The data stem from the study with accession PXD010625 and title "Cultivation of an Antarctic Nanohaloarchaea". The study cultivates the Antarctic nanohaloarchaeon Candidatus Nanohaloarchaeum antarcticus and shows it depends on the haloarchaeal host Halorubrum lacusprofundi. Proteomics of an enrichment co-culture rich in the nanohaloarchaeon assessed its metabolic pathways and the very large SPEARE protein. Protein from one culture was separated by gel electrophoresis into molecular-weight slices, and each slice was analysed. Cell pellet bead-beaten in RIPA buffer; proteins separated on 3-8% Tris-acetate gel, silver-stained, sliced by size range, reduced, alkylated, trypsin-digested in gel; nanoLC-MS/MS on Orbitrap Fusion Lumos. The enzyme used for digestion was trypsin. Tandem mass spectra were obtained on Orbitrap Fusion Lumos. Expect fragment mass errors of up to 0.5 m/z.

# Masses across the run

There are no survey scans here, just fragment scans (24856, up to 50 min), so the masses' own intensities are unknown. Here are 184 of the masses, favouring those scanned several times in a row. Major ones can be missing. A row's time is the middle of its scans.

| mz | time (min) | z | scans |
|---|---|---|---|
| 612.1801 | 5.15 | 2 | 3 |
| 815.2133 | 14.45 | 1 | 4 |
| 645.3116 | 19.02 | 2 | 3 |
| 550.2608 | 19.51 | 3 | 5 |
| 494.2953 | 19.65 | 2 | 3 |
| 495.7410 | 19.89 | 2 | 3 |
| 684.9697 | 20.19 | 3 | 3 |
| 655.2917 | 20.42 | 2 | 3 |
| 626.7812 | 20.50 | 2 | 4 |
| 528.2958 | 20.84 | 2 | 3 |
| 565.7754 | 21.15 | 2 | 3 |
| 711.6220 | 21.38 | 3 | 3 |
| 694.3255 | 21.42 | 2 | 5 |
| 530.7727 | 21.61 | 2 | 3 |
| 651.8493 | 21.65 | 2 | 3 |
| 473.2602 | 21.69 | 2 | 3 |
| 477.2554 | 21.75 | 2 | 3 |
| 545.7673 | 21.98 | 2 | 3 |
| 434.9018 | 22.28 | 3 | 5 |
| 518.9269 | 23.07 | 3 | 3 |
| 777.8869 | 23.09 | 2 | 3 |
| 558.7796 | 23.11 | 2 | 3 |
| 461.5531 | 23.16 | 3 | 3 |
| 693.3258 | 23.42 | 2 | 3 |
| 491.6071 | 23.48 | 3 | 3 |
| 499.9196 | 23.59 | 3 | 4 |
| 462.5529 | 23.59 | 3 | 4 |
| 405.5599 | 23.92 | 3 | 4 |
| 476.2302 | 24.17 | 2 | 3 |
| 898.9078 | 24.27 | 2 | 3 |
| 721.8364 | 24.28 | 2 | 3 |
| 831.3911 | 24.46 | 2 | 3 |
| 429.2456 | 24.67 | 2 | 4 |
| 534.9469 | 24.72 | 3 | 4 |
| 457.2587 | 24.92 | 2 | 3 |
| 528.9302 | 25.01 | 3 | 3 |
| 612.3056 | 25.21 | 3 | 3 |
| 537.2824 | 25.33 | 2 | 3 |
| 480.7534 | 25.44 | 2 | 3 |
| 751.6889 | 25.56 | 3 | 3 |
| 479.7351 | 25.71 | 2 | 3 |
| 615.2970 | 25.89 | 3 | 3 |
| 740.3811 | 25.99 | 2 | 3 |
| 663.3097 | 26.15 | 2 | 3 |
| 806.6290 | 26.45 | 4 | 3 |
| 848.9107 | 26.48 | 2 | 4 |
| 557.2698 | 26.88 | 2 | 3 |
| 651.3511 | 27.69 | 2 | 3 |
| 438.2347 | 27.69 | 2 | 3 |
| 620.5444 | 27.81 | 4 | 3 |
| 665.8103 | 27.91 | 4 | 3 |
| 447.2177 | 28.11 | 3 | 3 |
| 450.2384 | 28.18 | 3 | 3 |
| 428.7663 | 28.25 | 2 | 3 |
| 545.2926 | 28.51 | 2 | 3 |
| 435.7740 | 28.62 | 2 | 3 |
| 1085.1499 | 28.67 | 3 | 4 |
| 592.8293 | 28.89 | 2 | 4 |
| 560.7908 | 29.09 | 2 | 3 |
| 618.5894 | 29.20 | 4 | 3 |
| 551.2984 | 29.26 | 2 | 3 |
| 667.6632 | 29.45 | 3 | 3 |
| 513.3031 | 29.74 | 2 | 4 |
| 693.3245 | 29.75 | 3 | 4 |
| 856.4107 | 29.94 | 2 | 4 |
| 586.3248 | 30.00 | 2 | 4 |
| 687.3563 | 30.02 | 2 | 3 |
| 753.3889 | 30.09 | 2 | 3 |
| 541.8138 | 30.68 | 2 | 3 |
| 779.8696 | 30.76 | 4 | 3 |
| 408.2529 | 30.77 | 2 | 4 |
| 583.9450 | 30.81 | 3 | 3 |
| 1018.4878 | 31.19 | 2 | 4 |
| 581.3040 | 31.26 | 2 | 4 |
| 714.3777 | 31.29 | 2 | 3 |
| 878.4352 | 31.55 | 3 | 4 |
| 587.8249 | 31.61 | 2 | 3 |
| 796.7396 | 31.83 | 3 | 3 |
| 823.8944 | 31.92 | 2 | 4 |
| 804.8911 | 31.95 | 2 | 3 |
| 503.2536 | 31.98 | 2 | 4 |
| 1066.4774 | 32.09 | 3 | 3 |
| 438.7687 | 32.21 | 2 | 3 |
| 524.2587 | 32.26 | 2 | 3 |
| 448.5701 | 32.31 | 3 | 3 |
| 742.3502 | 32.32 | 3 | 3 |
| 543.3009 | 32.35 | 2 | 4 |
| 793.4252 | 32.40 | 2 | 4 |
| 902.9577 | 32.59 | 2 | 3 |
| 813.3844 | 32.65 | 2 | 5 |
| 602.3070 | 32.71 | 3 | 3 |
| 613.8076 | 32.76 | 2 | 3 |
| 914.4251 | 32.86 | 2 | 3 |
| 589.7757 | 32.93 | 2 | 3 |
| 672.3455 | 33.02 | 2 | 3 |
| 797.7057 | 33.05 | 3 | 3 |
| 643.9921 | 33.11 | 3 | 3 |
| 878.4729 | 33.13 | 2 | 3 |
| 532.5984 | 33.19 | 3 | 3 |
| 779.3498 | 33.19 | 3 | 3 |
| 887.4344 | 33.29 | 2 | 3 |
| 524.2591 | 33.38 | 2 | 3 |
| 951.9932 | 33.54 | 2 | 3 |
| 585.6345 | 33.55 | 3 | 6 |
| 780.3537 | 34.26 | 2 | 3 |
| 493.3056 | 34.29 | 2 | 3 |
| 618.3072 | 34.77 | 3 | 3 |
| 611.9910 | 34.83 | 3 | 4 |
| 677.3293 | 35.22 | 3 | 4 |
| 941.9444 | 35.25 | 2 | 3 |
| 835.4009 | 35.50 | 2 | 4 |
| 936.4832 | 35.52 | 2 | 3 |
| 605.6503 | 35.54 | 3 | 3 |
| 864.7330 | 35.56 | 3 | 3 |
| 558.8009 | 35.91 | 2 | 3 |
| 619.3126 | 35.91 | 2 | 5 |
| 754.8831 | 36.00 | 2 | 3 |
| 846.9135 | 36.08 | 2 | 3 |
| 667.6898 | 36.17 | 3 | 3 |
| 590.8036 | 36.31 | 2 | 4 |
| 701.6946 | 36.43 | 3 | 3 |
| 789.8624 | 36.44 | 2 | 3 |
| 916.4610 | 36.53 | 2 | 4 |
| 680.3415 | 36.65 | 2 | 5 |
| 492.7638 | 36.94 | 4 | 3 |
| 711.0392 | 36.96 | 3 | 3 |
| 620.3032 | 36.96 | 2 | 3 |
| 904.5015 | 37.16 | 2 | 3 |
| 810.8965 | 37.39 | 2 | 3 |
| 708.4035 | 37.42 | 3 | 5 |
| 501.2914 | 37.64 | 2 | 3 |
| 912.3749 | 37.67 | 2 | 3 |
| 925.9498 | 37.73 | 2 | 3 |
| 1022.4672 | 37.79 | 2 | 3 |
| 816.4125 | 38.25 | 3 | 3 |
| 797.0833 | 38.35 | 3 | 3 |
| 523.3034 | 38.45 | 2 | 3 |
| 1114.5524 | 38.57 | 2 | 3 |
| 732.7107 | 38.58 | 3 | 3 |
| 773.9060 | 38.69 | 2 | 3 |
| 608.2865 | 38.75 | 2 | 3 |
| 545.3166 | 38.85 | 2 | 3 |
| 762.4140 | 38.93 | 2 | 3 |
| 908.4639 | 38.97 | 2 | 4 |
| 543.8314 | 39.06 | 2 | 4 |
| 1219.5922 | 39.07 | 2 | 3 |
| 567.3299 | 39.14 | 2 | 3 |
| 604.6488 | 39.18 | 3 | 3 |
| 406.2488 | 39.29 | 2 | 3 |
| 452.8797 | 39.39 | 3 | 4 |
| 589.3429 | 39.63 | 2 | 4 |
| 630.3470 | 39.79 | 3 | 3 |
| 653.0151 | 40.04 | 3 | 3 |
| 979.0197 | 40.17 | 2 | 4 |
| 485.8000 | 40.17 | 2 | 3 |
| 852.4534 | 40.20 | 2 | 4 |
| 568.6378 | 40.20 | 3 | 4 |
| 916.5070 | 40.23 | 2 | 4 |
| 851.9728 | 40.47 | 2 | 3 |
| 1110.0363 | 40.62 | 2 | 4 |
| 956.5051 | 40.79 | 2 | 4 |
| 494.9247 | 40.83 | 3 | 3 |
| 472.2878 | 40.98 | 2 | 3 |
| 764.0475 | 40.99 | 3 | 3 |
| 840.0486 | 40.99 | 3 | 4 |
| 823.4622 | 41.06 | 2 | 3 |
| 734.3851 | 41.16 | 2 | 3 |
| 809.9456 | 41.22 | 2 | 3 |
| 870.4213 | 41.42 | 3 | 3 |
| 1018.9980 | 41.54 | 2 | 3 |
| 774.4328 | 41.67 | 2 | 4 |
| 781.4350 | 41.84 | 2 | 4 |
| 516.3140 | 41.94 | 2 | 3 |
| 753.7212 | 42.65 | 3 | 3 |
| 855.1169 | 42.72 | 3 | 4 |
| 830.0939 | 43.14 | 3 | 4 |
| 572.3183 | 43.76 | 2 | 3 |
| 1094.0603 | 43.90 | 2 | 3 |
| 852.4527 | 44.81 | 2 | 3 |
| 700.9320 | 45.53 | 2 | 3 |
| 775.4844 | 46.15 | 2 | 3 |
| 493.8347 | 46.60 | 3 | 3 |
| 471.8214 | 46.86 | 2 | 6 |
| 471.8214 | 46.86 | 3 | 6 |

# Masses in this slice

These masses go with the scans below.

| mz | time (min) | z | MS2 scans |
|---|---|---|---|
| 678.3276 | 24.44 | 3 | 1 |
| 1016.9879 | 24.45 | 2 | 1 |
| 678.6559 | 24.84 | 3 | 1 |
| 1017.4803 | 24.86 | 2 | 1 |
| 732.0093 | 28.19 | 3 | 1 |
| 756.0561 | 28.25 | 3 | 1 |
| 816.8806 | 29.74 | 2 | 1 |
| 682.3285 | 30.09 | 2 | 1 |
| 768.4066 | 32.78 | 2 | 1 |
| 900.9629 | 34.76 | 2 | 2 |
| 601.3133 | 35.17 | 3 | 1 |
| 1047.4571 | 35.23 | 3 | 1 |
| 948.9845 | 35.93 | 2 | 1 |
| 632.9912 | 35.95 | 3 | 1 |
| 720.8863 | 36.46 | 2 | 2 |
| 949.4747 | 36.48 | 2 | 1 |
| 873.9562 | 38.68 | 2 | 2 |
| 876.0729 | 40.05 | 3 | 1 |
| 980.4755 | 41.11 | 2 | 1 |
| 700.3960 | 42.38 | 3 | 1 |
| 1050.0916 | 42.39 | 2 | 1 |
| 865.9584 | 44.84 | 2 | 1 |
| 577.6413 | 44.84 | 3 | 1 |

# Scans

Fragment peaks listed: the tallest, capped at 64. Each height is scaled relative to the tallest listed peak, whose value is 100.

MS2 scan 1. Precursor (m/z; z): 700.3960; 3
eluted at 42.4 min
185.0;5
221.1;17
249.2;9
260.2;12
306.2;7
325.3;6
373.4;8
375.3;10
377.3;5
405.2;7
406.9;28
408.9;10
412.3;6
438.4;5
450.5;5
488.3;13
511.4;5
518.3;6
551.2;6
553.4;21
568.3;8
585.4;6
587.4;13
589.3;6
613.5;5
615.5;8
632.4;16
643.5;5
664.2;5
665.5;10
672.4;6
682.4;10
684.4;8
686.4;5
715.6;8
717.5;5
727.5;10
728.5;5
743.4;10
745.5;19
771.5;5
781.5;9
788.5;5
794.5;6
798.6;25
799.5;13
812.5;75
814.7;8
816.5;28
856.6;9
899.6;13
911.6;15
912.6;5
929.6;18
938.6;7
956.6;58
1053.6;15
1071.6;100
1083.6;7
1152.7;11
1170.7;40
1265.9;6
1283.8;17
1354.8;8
Marked peaks:
y2 +LK 260.2
y3 +D 375.3
y4 +L 488.3
y5 +V 587.4
y6 +Q 715.6
y7 +P 812.5
y7 2+ 406.9
y8 +S 899.6
y8 2+ 450.5
y9 +G 956.6
y10 +D 1071.6
y11 +V 1170.7
y12 +L 1283.8
y13 +A 1354.8
b2 +TF 249.2
b3 +G 306.2
b4 +V 405.2
b5 +I 518.3
b6 +N 632.4
b7 +L 745.5
b8 +A 816.5
b8 2+ 408.9
b9 +L 929.6
y7-H2O 794.5
y9-H2O 938.6
y10-H2O 1053.6
y11-H2O 1152.7
b7-H2O 727.5
b8-H2O 798.6
a2 221.1
a4 377.3
a7 717.5
a8 788.5
b18-H2O 2+ or b9-H2O 911.6
b8-H2O 13C 799.5
Call: TFGVINLALVDGSPQVLDLK
Confidence in the match: almost certain, 99%

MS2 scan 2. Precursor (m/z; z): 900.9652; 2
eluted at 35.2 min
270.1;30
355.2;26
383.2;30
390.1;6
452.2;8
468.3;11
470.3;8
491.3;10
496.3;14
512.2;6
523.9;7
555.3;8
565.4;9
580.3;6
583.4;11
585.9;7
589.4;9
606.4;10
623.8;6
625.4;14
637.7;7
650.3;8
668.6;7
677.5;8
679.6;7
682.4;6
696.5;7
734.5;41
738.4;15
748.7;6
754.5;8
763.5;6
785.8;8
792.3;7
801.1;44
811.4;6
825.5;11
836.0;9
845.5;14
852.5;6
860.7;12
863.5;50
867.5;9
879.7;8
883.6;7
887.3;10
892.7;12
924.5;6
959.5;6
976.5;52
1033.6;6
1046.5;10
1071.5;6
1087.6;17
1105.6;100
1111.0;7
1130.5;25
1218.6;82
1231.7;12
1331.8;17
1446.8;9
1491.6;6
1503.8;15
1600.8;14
Marked peaks:
y5 491.3
y6 +D 606.4
y7 +A 677.5
y8 +G 734.5
y9 +E 863.5
y10 +I 976.5
y11 +E 1105.6
y12 +I 1218.6
y13 +I 1331.8
y14 +D 1446.8
y15 +G 1503.8
y16 +P 1600.8
y16 2+ 801.1
b4 355.2
b5 +D 470.3
b6 +I 583.4
b7 +I 696.5
b8 +E 825.5
y6-NH3 589.4
y9-H2O 845.5
y10-NH3 959.5
y11-H2O 1087.6
b5-H2O 452.2
b6-H2O 565.4
a3 270.1
a6 555.3
Call: LSPGDIIEIEGADTTAAK
Confidence in the match: almost certain, 99%

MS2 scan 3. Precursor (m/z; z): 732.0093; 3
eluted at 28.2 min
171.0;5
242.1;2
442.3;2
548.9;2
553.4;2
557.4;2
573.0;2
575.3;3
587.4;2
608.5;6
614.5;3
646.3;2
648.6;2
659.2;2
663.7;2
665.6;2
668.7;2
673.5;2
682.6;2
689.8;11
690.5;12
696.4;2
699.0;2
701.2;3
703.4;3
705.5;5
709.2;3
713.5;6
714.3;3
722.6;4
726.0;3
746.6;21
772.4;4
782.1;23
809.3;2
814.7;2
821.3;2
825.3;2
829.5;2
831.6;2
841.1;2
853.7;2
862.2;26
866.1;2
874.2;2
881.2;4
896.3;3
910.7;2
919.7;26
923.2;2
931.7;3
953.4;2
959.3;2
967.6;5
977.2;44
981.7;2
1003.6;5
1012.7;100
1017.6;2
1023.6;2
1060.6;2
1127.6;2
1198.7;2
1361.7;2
Marked peaks:
y10 2+ 573.0
y11 2+ +A 608.5
y12 2+ +Y 689.8
y13 2+ +L 746.6
y14 2+ +A 782.1
y15 2+ +C(cam) 862.2
y16 2+ +D 919.7
y17 2+ +D 977.2
y18 2+ +A 1012.7
b2 +AV 171.0
b7 703.4
y9-NH3 967.6
y11-NH3 1198.7
y18-H2O 2+ 1003.6
Call: AVADDC(cam)ALYAC(cam)ASNRNPGIR
Confidence in the match: almost certain, 99%

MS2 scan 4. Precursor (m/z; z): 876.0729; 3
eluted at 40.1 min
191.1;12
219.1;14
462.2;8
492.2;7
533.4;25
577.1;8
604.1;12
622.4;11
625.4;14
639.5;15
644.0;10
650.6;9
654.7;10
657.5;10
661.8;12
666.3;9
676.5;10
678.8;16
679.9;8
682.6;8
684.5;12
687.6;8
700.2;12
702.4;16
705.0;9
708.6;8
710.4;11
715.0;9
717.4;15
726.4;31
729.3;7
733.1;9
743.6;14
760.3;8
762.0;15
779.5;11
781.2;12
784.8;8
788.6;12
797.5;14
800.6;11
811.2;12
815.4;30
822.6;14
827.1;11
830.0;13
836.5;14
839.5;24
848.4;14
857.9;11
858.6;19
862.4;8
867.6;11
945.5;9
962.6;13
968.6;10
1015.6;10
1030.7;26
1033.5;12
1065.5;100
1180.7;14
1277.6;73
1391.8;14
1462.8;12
Marked peaks:
y4 462.2
y5 +Y 625.4
y6 +T 726.4
y7 +I 839.5
y8 +E 968.6
y9 +P 1065.5
y9 2+ 533.4
y10 +D 1180.7
y11 +P 1277.6
y11 2+ 639.5
y12 +N 1391.8
y13 +A 1462.8
b2 +SM 219.1
b5 +ASD 492.2
b7 +PI 702.4
b8 +I 815.4
b9 +F 962.6
b10 +A 1033.5
b16 2+ 830.0
y12-H2O 2+ 687.6
y14-H2O 2+ 788.6
b10-H2O 1015.6
b14-H2O 2+ 715.0
a2 191.1
b8-H2O or y14 2+ 797.5
Call: SMASDPIIFAMANPDPEITYEDAK
Confidence in the match: almost certain, 99%

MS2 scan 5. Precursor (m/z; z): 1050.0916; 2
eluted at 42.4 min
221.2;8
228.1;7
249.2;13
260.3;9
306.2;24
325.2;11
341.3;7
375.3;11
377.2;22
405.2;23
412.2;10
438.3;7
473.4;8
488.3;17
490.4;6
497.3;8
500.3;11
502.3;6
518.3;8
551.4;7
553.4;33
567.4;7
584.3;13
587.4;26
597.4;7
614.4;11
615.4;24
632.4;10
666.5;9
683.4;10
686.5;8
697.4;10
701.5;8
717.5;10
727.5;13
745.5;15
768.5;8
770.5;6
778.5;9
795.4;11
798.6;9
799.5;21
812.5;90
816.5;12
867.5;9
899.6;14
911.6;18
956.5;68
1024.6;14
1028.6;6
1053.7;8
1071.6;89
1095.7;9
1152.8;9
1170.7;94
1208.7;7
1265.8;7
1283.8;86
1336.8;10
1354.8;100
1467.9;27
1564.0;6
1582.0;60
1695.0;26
The same neutral mass as scan 1, in a different charge state and at about the same time. Recurring here: scan 1's y5, y7, y8, y9, y10, y11, y12 and y13.
Marked peaks:
y2 +LK 260.3
y3 +D 375.3
y4 +L 488.3
y5 +V 587.4
y7 +PQ 812.5
y8 +S 899.6
y9 +G 956.5
y10 +D 1071.6
y11 +V 1170.7
y12 +L 1283.8
y13 +A 1354.8
y14 +L 1467.9
y15 +N 1582.0
y16 +I 1695.0
b2 +TF 249.2
b3 +G 306.2
b4 +V 405.2
b5 +I 518.3
b6 +N 632.4
b7 +L 745.5
b8 +A 816.5
b10 +LV 1028.6
y6-H2O 697.4
y7-NH3 795.4
y10-H2O 1053.7
y11-H2O 1152.8
y12-H2O 1265.8
y13-H2O 1336.8
y15-H2O 1564.0
b5-H2O 500.3
b6-H2O 614.4
b6-NH3 615.4
b7-H2O 727.5
b8-H2O 798.6
b8-NH3 799.5
b9-H2O 911.6
a2 221.2
a4 377.2
a5 490.4
a7 717.5
Call: TFGVINLALVDGSPQVLDLK
Confidence in the match: almost certain, 99%

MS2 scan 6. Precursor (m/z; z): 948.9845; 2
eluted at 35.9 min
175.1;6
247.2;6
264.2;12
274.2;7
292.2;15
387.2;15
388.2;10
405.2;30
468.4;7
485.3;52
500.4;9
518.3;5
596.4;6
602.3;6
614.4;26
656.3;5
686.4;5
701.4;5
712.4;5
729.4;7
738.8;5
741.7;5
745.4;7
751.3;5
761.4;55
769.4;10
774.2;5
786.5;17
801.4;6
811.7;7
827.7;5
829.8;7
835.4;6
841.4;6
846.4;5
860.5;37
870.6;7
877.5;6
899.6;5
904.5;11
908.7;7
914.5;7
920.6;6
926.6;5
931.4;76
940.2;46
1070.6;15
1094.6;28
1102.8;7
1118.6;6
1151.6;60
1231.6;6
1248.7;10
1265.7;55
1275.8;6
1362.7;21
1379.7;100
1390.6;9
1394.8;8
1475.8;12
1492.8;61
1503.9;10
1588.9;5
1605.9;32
Marked peaks:
y1 +R 175.1
y4 +PNV 485.3
y6 +FE 761.4
y7 +V 860.5
y8 +A 931.4
y9 +Y 1094.6
y10 +G 1151.6
y11 +N 1265.7
y12 +N 1379.7
y13 +L 1492.8
y14 +L 1605.9
b2 +QY 292.2
b3 +L 405.2
b4 +L 518.3
y4-NH3 468.4
y5-H2O 596.4
y8-NH3 914.5
y11-NH3 1248.7
y12-NH3 1362.7
y13-NH3 1475.8
y14-NH3 1588.9
b3-H2O 387.2
b4-H2O 500.4
b6-NH3 729.4
b7-NH3 786.5
b10-H2O 1118.6
b12-H2O 1394.8
a2 264.2
y3 or b3-NH3 388.2
y5 or b5-H2O 614.4
precursor-H2O 2+ 940.2
Call: QYLLNNGYAVFEPNVR
Confidence in the match: almost certain, 99%

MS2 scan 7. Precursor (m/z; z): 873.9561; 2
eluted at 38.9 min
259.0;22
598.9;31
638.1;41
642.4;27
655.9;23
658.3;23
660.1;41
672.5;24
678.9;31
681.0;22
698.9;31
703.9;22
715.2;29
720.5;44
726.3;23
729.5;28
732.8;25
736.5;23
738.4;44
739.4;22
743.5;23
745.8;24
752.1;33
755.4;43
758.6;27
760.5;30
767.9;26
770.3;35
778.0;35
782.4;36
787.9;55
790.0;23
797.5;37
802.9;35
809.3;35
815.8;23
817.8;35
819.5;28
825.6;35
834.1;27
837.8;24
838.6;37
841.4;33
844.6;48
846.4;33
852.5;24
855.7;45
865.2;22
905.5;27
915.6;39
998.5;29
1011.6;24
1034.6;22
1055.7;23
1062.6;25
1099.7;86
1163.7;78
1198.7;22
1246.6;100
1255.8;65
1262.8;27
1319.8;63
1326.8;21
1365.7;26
Marked peaks:
y6 672.5
y7 +A 743.5
y8 +T 844.6
y9 +A 915.6
y10 +M(ox) 1062.6
y11 +T 1163.7
y12 +V 1262.8
y13 +G 1319.8
y16 2+ +PSA 787.9
precursor-H2O 2+ 865.2
Call: DGPSAGVTM(ox)ATALLSLAR
Confidence in the match: almost certain, 99%

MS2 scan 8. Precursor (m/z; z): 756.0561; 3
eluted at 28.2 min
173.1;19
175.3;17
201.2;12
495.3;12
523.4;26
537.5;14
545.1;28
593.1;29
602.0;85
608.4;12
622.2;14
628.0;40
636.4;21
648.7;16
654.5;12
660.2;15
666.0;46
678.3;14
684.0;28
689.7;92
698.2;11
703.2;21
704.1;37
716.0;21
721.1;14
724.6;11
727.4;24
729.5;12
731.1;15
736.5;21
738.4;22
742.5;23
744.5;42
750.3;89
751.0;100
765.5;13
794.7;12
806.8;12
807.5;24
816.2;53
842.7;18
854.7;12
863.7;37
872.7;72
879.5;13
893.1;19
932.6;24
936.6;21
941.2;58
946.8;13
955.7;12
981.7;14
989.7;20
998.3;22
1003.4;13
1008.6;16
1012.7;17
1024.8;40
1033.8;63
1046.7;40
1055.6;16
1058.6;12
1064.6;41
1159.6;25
Marked peaks:
y1 +R 175.3
y8 2+ 537.5
y9 2+ +E 602.0
y11 2+ +LD 716.0
y13 2+ +EA 816.2
y14 2+ +L 872.7
y15 2+ +H 941.2
y15 3+ 628.0
y16 2+ +N 998.3
y16 3+ 666.0
y17 2+ +A 1033.8
y17 3+ 689.7
y18 3+ +I 727.4
b2 +SI 201.2
b5 +ANH 523.4
b6 +L 636.4
b7 +E 765.5
b10 +ALD 1064.6
b18 2+ 1046.7
y8-H2O 1055.6
a2 173.1
a6 608.4
precursor-H2O 3+ 750.3
Call: SIANHLEALDERNLTERER
Confidence in the match: almost certain, 99%

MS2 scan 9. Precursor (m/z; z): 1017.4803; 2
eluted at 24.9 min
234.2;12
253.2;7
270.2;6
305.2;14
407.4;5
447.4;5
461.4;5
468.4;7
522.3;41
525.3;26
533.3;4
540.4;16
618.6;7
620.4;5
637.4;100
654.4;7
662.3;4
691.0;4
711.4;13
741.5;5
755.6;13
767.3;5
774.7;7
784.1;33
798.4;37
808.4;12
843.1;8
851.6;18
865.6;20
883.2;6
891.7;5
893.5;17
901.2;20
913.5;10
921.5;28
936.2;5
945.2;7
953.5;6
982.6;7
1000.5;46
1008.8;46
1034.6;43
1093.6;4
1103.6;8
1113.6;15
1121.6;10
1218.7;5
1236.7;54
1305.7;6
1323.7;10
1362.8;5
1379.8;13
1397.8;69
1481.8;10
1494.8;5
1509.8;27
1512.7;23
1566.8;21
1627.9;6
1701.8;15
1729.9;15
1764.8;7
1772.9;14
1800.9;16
Marked peaks:
y2 +SK 234.2
y3 +A 305.2
y4 +Y 468.4
y5 +G 525.3
y6 +E 654.4
y7 +G 711.4
y8 +S 798.4
y9 +D 913.5
y10 +S 1000.5
y11 +I 1113.6
y14 +GNI 1397.8
y15 +N(deam) 1512.7
y16 +D 1627.9
y17 +H 1764.8
y17 2+ 883.2
b2 +LR 270.2
b3 +H 407.4
b4 +D 522.3
b5 +N(deam) 637.4
b7 +GN 808.4
b8 +I 921.5
b9 +I 1034.6
b10 +S 1121.6
b11 +D 1236.7
b12 +S 1323.7
b14 +GE 1509.8
b14 2+ 755.6
b15 +G 1566.8
b15 2+ 784.1
b16 +Y 1729.9
b16 2+ 865.6
b17 +A 1800.9
b17 2+ 901.2
y10-H2O 982.6
y14-H2O 1379.8
y15-H2O 1494.8
b2-NH3 253.2
b5-NH3 620.4
b10-H2O 1103.6
b11-H2O 1218.7
b12-H2O 1305.7
b13-H2O 1362.8
a8 893.5
a10 1093.6
a14 1481.8
a16 1701.8
a17 1772.9
precursor-H2O 2+ 1008.8
Call: LRHDN(deam)GNIISDSGEGYASK
Confidence in the match: almost certain, 98%

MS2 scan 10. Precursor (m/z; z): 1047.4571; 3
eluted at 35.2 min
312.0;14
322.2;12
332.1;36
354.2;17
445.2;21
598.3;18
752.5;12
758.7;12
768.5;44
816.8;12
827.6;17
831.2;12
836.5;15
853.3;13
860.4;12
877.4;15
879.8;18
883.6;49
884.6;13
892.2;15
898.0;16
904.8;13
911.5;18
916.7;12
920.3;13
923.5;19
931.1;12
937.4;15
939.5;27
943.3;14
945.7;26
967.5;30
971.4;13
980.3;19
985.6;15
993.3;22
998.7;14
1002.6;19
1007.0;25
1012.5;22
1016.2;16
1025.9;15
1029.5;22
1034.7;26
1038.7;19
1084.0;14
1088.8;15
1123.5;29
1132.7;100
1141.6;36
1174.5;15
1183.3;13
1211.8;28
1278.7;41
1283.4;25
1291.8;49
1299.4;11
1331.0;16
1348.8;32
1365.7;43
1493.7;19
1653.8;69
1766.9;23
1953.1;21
Marked peaks:
y2 +FR 322.2
y4 +FE 598.3
y6 +AV 768.5
y7 +D 883.6
y8 +E 1012.5
y9 +E 1141.6
y10 +H 1278.7
y11 +S 1365.7
y19 2+ 1132.7
y23 2+ 1348.8
y24 3+ +I 937.4
b3 +GNC(cam) 332.1
b4 +I 445.2
Call: GNC(cam)IIC(cam)GTPVDGEIC(cam)ESHEEDAVFEFR
Confidence in the match: highly likely, 90%

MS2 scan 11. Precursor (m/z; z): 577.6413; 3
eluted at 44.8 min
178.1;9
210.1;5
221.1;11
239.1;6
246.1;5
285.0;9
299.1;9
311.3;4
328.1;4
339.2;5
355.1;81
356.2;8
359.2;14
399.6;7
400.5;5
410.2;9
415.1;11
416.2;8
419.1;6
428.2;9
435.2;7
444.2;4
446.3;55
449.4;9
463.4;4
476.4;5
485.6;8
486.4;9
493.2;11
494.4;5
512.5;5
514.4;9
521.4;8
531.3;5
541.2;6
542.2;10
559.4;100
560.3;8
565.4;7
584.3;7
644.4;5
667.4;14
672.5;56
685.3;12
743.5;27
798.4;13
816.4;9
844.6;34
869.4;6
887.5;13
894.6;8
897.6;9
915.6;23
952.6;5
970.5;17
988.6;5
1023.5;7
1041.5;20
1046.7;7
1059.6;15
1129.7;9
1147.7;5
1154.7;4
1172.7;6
Relative to scan 7, this peptide measures about 16.00 Da lighter. Recurring here: scan 7's y6, y7, y8 and y9. Shifted by that mass: scan 7's y10 to 1046.7, y11 to 1147.7.
Marked peaks:
y2 +AR 246.1
y3 +L 359.2
y4 +S 446.3
y5 +L 559.4
y6 +L 672.5
y7 +A 743.5
y8 +T 844.6
y9 +A 915.6
y10 +M 1046.7
y11 +T 1147.7
b5 428.2
b7 +GV 584.3
b8 +T 685.3
b9 +M 816.4
b10 +A 887.5
b10 2+ 444.2
b11 +T 988.6
b12 +A 1059.6
b13 +L 1172.7
y9-H2O 897.6
y9-H2O 2+ 449.4
y11-H2O 1129.7
y11-H2O 2+ 565.4
b4-H2O 339.2
b5-H2O 410.2
b8-H2O 667.4
b9-H2O 798.4
b10-H2O 869.4
b11-H2O 970.5
b12-H2O 1041.5
b12-H2O 2+ 521.4
y5 13C 560.3
Call: DGPSAGVTMATALLSLAR
Confidence in the match: almost certain, 99%

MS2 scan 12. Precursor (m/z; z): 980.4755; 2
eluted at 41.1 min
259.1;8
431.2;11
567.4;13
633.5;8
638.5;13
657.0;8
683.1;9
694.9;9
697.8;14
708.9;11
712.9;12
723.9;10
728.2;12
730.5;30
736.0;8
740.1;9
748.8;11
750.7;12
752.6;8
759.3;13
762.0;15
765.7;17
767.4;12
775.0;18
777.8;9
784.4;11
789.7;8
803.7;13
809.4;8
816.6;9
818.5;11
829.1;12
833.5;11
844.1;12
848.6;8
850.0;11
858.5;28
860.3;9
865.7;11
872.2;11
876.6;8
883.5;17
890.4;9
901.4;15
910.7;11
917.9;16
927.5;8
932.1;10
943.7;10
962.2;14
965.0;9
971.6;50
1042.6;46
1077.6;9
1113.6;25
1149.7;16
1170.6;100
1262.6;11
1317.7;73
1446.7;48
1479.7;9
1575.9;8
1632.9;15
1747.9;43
Marked peaks:
y5 567.4
y6 +Y 730.5
y7 +Q 858.5
y9 +AL 1042.6
y10 +A 1113.6
y11 +G 1170.6
y12 +F 1317.7
y13 +E 1446.7
y13 2+ 723.9
y14 +E 1575.9
y15 +G 1632.9
y16 +D 1747.9
Call: IVDGEEFGAALQYFTGSR
Confidence in the match: almost certain, 99%

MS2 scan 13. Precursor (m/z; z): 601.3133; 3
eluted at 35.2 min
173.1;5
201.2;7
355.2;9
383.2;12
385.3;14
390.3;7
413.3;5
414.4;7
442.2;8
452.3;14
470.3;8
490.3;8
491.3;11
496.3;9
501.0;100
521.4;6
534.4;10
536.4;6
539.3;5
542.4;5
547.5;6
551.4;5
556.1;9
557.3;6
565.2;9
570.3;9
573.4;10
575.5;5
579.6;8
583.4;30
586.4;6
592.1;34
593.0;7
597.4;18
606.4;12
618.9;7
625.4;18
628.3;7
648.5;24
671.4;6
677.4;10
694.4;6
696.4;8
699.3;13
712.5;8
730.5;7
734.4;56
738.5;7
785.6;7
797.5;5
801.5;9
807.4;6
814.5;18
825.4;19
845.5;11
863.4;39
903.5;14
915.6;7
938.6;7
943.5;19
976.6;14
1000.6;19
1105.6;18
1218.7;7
Marked peaks:
y4 390.3
y5 +T 491.3
y6 +D 606.4
y7 +A 677.4
y8 +G 734.4
y9 +E 863.4
y10 +I 976.6
y11 +E 1105.6
y12 +I 1218.7
b4 355.2
b5 +D 470.3
b6 +I 583.4
b7 +I 696.4
b8 +E 825.4
b9 +I 938.6
b10 2+ +E 534.4
b5-H2O 452.3
b8-H2O 807.4
a2 173.1
a5 442.2
a8 797.5
Call: LSPGDIIEIEGADTTAAK as its M+1 isotope
Confidence in the match: almost certain, 99%

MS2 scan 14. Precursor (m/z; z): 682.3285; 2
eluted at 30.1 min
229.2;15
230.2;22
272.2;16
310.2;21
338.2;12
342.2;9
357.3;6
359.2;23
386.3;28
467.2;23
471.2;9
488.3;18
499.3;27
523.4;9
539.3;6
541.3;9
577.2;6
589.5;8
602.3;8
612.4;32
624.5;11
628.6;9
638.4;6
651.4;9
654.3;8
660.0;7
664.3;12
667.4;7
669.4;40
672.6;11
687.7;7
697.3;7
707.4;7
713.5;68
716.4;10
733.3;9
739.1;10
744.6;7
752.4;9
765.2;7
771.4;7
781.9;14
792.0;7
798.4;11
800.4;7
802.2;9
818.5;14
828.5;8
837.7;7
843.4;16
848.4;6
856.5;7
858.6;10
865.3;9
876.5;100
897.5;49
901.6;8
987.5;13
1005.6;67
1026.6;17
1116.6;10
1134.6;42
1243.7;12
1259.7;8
Marked peaks:
y2 +PR 272.2
y3 +N 386.3
y4 +I 499.3
y5 +L 612.4
y6 +T 713.5
y6 2+ 357.3
y7 +Y 876.5
y8 +E 1005.6
y9 +E 1134.6
b2 +ND 230.2
b3 +E 359.2
b4 +E 488.3
b5 +Y 651.4
b6 +T 752.4
b7 +L 865.3
y7-H2O 858.6
y8-H2O 987.5
y9-H2O 1116.6
b3-NH3 342.2
b4-NH3 471.2
b7-NH3 848.4
Call: NDEEYTLINPR
Confidence in the match: almost certain, 99%

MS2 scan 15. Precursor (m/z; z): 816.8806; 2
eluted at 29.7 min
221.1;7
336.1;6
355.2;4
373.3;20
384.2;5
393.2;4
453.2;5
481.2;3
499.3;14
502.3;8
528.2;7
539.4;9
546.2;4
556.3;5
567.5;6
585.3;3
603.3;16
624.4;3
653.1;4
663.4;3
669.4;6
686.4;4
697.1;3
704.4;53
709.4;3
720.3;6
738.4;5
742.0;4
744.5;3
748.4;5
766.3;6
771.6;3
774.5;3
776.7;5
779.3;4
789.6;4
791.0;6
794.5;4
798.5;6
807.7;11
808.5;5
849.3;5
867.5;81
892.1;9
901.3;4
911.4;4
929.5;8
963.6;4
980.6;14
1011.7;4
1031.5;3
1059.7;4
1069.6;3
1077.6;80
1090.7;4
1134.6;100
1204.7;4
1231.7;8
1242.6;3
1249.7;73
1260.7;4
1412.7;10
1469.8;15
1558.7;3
Marked peaks:
y3 +PTR 373.3
y4 +E 502.3
y5 +T 603.3
y6 +T 704.4
y7 +Y 867.5
y8 +I 980.6
y9 +P 1077.6
y9 2+ 539.4
y10 +G 1134.6
y11 +D 1249.7
y12 +Y 1412.7
y13 +G 1469.8
b2 +YG 221.1
b3 +Y 384.2
b4 +D 499.3
b5 +G 556.3
b7 +PI 766.3
b8 +Y 929.5
b11 +TTE 1260.7
y3-H2O 355.2
y5-H2O 585.3
y6-H2O 686.4
y8-NH3 963.6
y9-H2O 1059.7
y11-H2O 1231.7
b4-H2O 481.2
b7-H2O 748.4
b8-H2O 911.4
b11-H2O 1242.6
a5 528.2
a7 738.4
precursor-H2O 2+ 807.7
Call: YGYDGPIYTTEPTR
Confidence in the match: almost certain, 99%

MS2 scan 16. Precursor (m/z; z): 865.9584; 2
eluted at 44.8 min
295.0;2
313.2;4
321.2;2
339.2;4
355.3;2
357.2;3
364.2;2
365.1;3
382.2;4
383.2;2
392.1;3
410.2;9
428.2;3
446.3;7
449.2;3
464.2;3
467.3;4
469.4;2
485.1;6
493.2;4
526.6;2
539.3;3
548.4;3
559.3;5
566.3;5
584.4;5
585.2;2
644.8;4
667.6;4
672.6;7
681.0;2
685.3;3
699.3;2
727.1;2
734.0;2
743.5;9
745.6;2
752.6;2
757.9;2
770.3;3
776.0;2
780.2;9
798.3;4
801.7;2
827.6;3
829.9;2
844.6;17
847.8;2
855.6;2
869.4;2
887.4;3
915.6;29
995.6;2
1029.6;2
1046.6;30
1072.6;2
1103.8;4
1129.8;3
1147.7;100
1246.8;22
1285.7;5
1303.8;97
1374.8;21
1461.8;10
The same neutral mass as scan 11, in a different charge state and at about the same time. The peaks in common include that scan's y4, y5, y6, y7, y8, y9, y10 and y11.
Marked peaks:
y4 446.3
y5 +L 559.3
y6 +L 672.6
y7 +A 743.5
y8 +T 844.6
y9 +A 915.6
y10 +M 1046.6
y11 +T 1147.7
y12 +V 1246.8
y13 +G 1303.8
y14 +A 1374.8
y15 +S 1461.8
y16 2+ +P 780.2
b4 357.2
b5 +A 428.2
b6 +G 485.1
b7 +V 584.4
b8 +T 685.3
b10 +MA 887.4
b14 1285.7
y8-NH3 827.6
y10-NH3 1029.6
y11-H2O 1129.8
b4-H2O 339.2
b5-H2O 410.2
b6-H2O 467.3
b7-H2O 566.3
b9-H2O 798.3
b10-H2O 869.4
b7 13C 585.2
Call: DGPSAGVTMATALLSLAR
Confidence in the match: almost certain, 99%

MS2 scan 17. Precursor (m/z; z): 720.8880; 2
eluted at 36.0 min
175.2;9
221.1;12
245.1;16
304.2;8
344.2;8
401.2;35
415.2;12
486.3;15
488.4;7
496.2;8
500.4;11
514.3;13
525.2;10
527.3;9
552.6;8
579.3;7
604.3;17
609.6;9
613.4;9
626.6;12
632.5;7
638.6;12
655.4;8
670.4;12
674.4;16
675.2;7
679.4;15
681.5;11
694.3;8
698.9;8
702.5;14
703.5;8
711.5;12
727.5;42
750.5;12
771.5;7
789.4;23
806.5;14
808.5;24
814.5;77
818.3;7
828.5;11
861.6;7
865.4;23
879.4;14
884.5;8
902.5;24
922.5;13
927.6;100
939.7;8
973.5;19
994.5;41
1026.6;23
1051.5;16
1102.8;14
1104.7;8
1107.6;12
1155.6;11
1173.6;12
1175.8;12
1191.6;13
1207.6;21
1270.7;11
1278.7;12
Marked peaks:
y1 +R 175.2
y2 +E 304.2
y3 +P 401.2
y4 +V 500.4
y5 +L 613.4
y6 +G 670.4
y7 +G 727.5
y8 +S 814.5
y9 +L 927.6
y10 +V 1026.6
y11 +E 1155.6
y12 +D 1270.7
b4 415.2
b5 +V 514.3
b8 +LSG 771.5
b9 +G 828.5
b5-H2O 496.2
a5 486.3
Call: GLDEVLSGGLVPER
Confidence in the match: almost certain, 99%

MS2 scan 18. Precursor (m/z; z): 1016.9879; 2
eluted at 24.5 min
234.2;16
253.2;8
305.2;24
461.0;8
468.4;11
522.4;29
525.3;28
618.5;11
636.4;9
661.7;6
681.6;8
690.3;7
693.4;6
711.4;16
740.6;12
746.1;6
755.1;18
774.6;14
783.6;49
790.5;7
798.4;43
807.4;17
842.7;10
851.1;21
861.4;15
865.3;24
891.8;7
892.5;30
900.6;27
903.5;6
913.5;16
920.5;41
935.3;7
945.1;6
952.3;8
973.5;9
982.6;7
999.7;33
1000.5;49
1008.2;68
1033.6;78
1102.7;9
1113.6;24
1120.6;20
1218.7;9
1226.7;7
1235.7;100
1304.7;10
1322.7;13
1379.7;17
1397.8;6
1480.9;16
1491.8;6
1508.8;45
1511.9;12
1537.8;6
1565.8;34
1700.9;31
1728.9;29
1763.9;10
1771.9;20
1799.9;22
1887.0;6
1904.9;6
Relative to scan 9, the neutral mass is about 0.98 Da lighter. Recurring here: that scan's y4, y5, y7, y8, y9, y10, y11 and y14.
Marked peaks:
y2 +SK 234.2
y3 +A 305.2
y4 +Y 468.4
y5 +G 525.3
y7 +GE 711.4
y8 +S 798.4
y9 +D 913.5
y10 +S 1000.5
y11 +I 1113.6
y12 +I 1226.7
y14 +GN 1397.8
y15 +N 1511.9
y17 +HD 1763.9
b4 522.4
b5 +N 636.4
b7 +GN 807.4
b8 +I 920.5
b9 +I 1033.6
b10 +S 1120.6
b11 +D 1235.7
b12 +S 1322.7
b13 +G 1379.7
b14 +E 1508.8
b14 2+ 755.1
b15 +G 1565.8
b15 2+ 783.6
b16 +Y 1728.9
b17 +A 1799.9
b17 2+ 900.6
b18 +S 1887.0
y10-H2O 982.6
b2-NH3 253.2
b7-NH3 790.5
b8-NH3 903.5
b10-H2O 1102.7
b11-NH3 1218.7
b12-H2O 1304.7
b14-NH3 1491.8
b14-H2O 2+ 746.1
a8 892.5
a15 1537.8
a16 1700.9
a17 1771.9
b11 2+ or b5-H2O 618.5
precursor-H2O 2+ 1008.2
Call: LRHDNGNIISDSGEGYASK
Confidence in the match: almost certain, 99%

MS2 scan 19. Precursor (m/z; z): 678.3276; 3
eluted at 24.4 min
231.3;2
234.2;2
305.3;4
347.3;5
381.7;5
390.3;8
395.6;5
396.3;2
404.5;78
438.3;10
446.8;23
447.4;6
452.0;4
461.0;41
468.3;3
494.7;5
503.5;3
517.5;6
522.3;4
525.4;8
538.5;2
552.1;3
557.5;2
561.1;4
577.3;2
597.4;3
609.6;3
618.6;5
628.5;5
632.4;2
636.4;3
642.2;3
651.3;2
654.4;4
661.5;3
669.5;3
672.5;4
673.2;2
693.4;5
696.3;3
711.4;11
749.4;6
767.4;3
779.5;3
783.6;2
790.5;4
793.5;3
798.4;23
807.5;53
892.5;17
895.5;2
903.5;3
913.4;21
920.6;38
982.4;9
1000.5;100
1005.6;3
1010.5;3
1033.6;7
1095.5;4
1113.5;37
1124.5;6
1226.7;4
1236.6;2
Same neutral mass as scan 18, in a different charge state and at about the same time. Shared peaks include scan 18's y4, y5, y7, y8, y9, y10, y11 and y12.
Marked peaks:
y2 +SK 234.2
y3 +A 305.3
y4 +Y 468.3
y5 +G 525.4
y6 +E 654.4
y7 +G 711.4
y8 +S 798.4
y9 +D 913.4
y10 +S 1000.5
y11 +I 1113.5
y11 2+ 557.5
y12 +I 1226.7
b4 522.3
b7 +NGN 807.5
b7 2+ 404.5
b8 +I 920.6
b9 +I 1033.6
b9 2+ 517.5
y9-H2O 895.5
y10-H2O 982.4
y11-H2O 1095.5
b3-NH3 390.3
b7-NH3 790.5
b8-NH3 903.5
a7 779.5
a8 892.5
b8 2+ or b13 3+ 461.0
Call: LRHDNGNIISDSGEGYASK
Confidence in the match: almost certain, 99%

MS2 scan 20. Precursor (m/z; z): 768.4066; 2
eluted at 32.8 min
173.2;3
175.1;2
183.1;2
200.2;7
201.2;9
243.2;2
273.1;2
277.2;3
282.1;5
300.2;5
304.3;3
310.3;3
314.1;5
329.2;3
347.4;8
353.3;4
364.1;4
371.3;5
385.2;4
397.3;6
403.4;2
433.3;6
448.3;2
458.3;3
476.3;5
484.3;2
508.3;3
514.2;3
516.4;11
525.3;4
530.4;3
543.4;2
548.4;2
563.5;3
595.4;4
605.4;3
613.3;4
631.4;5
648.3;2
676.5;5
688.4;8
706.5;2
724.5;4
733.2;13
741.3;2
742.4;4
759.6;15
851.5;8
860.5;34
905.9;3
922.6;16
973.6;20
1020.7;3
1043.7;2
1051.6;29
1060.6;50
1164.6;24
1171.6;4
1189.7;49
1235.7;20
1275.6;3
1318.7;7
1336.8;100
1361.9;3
Marked peaks:
y1 +R 175.1
y3 +ID 403.4
y4 +L 516.4
y5 +D(cam) 688.4
y7 +TA 860.5
y8 +L 973.6
y9 +S 1060.6
y10 +E 1189.7
y10 2+ 595.4
y11 +F 1336.8
y12 2+ +K 733.2
b2 +AK 200.2
b3 +F 347.4
b4 +E 476.3
b5 +S 563.5
b6 +L 676.5
b9 +TAD(cam) 1020.7
b12 +LID 1361.9
y2-NH3 273.1
y3-H2O 385.2
y6-NH3 742.4
y10-H2O 1171.6
y11-H2O 1318.7
b2-NH3 183.1
b3-H2O 329.2
b4-H2O 458.3
a4 448.3
Call: AKFESLTAD(cam)LIDR
Confidence in the match: more likely than not, 70%
Other candidates: something unlisted [less likely, 30%]

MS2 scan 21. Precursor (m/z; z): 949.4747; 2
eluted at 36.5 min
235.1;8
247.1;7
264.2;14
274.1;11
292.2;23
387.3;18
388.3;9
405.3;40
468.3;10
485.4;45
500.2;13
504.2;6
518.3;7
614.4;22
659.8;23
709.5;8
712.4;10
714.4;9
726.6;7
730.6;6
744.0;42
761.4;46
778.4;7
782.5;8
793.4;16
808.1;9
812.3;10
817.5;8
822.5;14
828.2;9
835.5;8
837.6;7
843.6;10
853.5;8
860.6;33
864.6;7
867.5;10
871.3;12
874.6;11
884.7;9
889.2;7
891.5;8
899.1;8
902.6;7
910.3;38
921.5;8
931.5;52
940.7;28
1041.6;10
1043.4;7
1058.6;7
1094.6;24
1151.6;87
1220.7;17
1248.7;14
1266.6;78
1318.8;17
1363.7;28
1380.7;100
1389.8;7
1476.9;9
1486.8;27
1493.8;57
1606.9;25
Compared with scan 6, the neutral mass is about 0.98 Da heavier. Shared peaks include that scan's b3, b4, y4, y6, y7, y8, y9 and y10.
Marked peaks:
y4 485.4
y6 +FE 761.4
y7 +V 860.6
y8 +A 931.5
y9 +Y 1094.6
y10 +G 1151.6
y11 +N(deam) 1266.6
y12 +N 1380.7
y13 +L 1493.8
y14 +L 1606.9
b2 +QY 292.2
b3 +L 405.3
b4 +L 518.3
y4-NH3 468.3
y11-H2O 1248.7
y12-NH3 1363.7
b3-H2O 387.3
b4-H2O 500.2
a2 264.2
b2-H2O or y2 274.1
y5 or b5-H2O 614.4
precursor-H2O 2+ 940.7
Call: QYLLNN(deam)GYAVFEPNVR
Confidence in the match: almost certain, 98%

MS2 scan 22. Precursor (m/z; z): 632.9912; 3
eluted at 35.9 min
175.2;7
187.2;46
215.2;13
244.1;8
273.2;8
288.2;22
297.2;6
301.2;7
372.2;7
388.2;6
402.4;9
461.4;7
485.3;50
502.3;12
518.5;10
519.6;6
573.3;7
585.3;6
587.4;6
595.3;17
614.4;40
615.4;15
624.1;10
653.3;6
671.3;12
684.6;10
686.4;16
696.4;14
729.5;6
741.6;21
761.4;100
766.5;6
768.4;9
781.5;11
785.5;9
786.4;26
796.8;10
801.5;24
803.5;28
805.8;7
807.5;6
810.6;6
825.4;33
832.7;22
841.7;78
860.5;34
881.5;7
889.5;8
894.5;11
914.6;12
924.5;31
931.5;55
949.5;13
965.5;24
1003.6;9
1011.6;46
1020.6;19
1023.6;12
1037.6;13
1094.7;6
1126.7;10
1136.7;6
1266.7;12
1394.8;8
The same neutral mass as scan 6, at another charge and at about the same time. Recurring here: that scan's b4, y1, y4, y6, y7, y8 and y9.
Marked peaks:
y1 +R 175.2
y4 +PNV 485.3
y5 +E 614.4
y6 +F 761.4
y7 +V 860.5
y8 +A 931.5
y9 +Y 1094.7
b4 518.5
b7 2+ +NNG 402.4
b9 +YA 1037.6
b10 +V 1136.7
b6-NH3 729.5
b7-H2O 785.5
b7-NH3 786.4
b8-NH3 949.5
b9-NH3 1020.6
b12-H2O 1394.8
b7 or y14 2+ 803.5
y5 13C 615.4
Call: QYLLNNGYAVFEPNVR
Confidence in the match: almost certain, 99%

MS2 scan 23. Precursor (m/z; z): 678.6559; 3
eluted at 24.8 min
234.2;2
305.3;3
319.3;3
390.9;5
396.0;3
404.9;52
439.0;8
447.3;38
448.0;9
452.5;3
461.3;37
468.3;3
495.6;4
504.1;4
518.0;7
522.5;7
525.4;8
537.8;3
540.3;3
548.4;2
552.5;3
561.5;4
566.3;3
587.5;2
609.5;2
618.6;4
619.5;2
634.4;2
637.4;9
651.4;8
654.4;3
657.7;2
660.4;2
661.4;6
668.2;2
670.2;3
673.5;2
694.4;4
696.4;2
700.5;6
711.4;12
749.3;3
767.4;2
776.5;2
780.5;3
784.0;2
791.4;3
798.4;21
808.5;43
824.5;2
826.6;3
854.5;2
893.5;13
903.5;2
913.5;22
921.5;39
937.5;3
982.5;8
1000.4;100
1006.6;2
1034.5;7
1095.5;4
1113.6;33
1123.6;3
Same neutral mass as scan 9, in a different charge state and at about the same time. Recurring here: that scan's y4, y5, y6, y7, y8, y9, y10 and y11.
Marked peaks:
y2 +SK 234.2
y3 +A 305.3
y4 +Y 468.3
y5 +G 525.4
y6 +E 654.4
y7 +G 711.4
y8 +S 798.4
y9 +D 913.5
y10 +S 1000.4
y11 +I 1113.6
b5 637.4
b7 +GN 808.5
b7 2+ 404.9
b8 +I 921.5
b9 +I 1034.5
b9 2+ 518.0
b10 2+ +S 561.5
y10-H2O 982.5
y11-H2O 1095.5
b7-NH3 791.4
b8-H2O 903.5
a8 893.5
b8 2+ or b13 3+ 461.3
Call: LRHDN(deam)GNIISDSGEGYASK
Confidence in the match: highly likely, 90%
Other candidates: LRHDNGN(deam)IISDSGEGYASK [less likely, 5%]

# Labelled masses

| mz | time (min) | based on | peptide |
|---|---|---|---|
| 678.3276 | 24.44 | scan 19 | LRHDNGNIISDSGEGYASK |
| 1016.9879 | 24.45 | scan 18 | LRHDNGNIISDSGEGYASK |
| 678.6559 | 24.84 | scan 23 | LRHDN(deam)GNIISDSGEGYASK (site uncertain) |
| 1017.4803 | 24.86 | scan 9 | LRHDN(deam)GNIISDSGEGYASK |
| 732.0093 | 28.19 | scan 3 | AVADDC(cam)ALYAC(cam)ASNRNPGIR |
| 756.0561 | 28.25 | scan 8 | SIANHLEALDERNLTERER |
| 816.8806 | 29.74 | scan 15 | YGYDGPIYTTEPTR |
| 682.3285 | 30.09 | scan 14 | NDEEYTLINPR |
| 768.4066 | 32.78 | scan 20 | AKFESLTAD(cam)LIDR (uncertain) |
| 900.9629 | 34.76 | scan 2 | LSPGDIIEIEGADTTAAK |
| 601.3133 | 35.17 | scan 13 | LSPGDIIEIEGADTTAAK as its M+1 isotope |
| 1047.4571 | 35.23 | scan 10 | GNC(cam)IIC(cam)GTPVDGEIC(cam)ESHEEDAVFEFR |
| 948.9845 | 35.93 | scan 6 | QYLLNNGYAVFEPNVR |
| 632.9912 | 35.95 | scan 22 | QYLLNNGYAVFEPNVR |
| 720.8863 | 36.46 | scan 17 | GLDEVLSGGLVPER |
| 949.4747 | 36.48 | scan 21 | QYLLNN(deam)GYAVFEPNVR |
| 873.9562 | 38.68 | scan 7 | DGPSAGVTM(ox)ATALLSLAR |
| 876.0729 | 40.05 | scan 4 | SMASDPIIFAMANPDPEITYEDAK |
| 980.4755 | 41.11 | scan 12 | IVDGEEFGAALQYFTGSR |
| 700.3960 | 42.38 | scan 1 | TFGVINLALVDGSPQVLDLK |
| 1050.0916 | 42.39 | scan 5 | TFGVINLALVDGSPQVLDLK |
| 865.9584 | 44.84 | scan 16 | DGPSAGVTMATALLSLAR |
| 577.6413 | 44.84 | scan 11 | DGPSAGVTMATALLSLAR |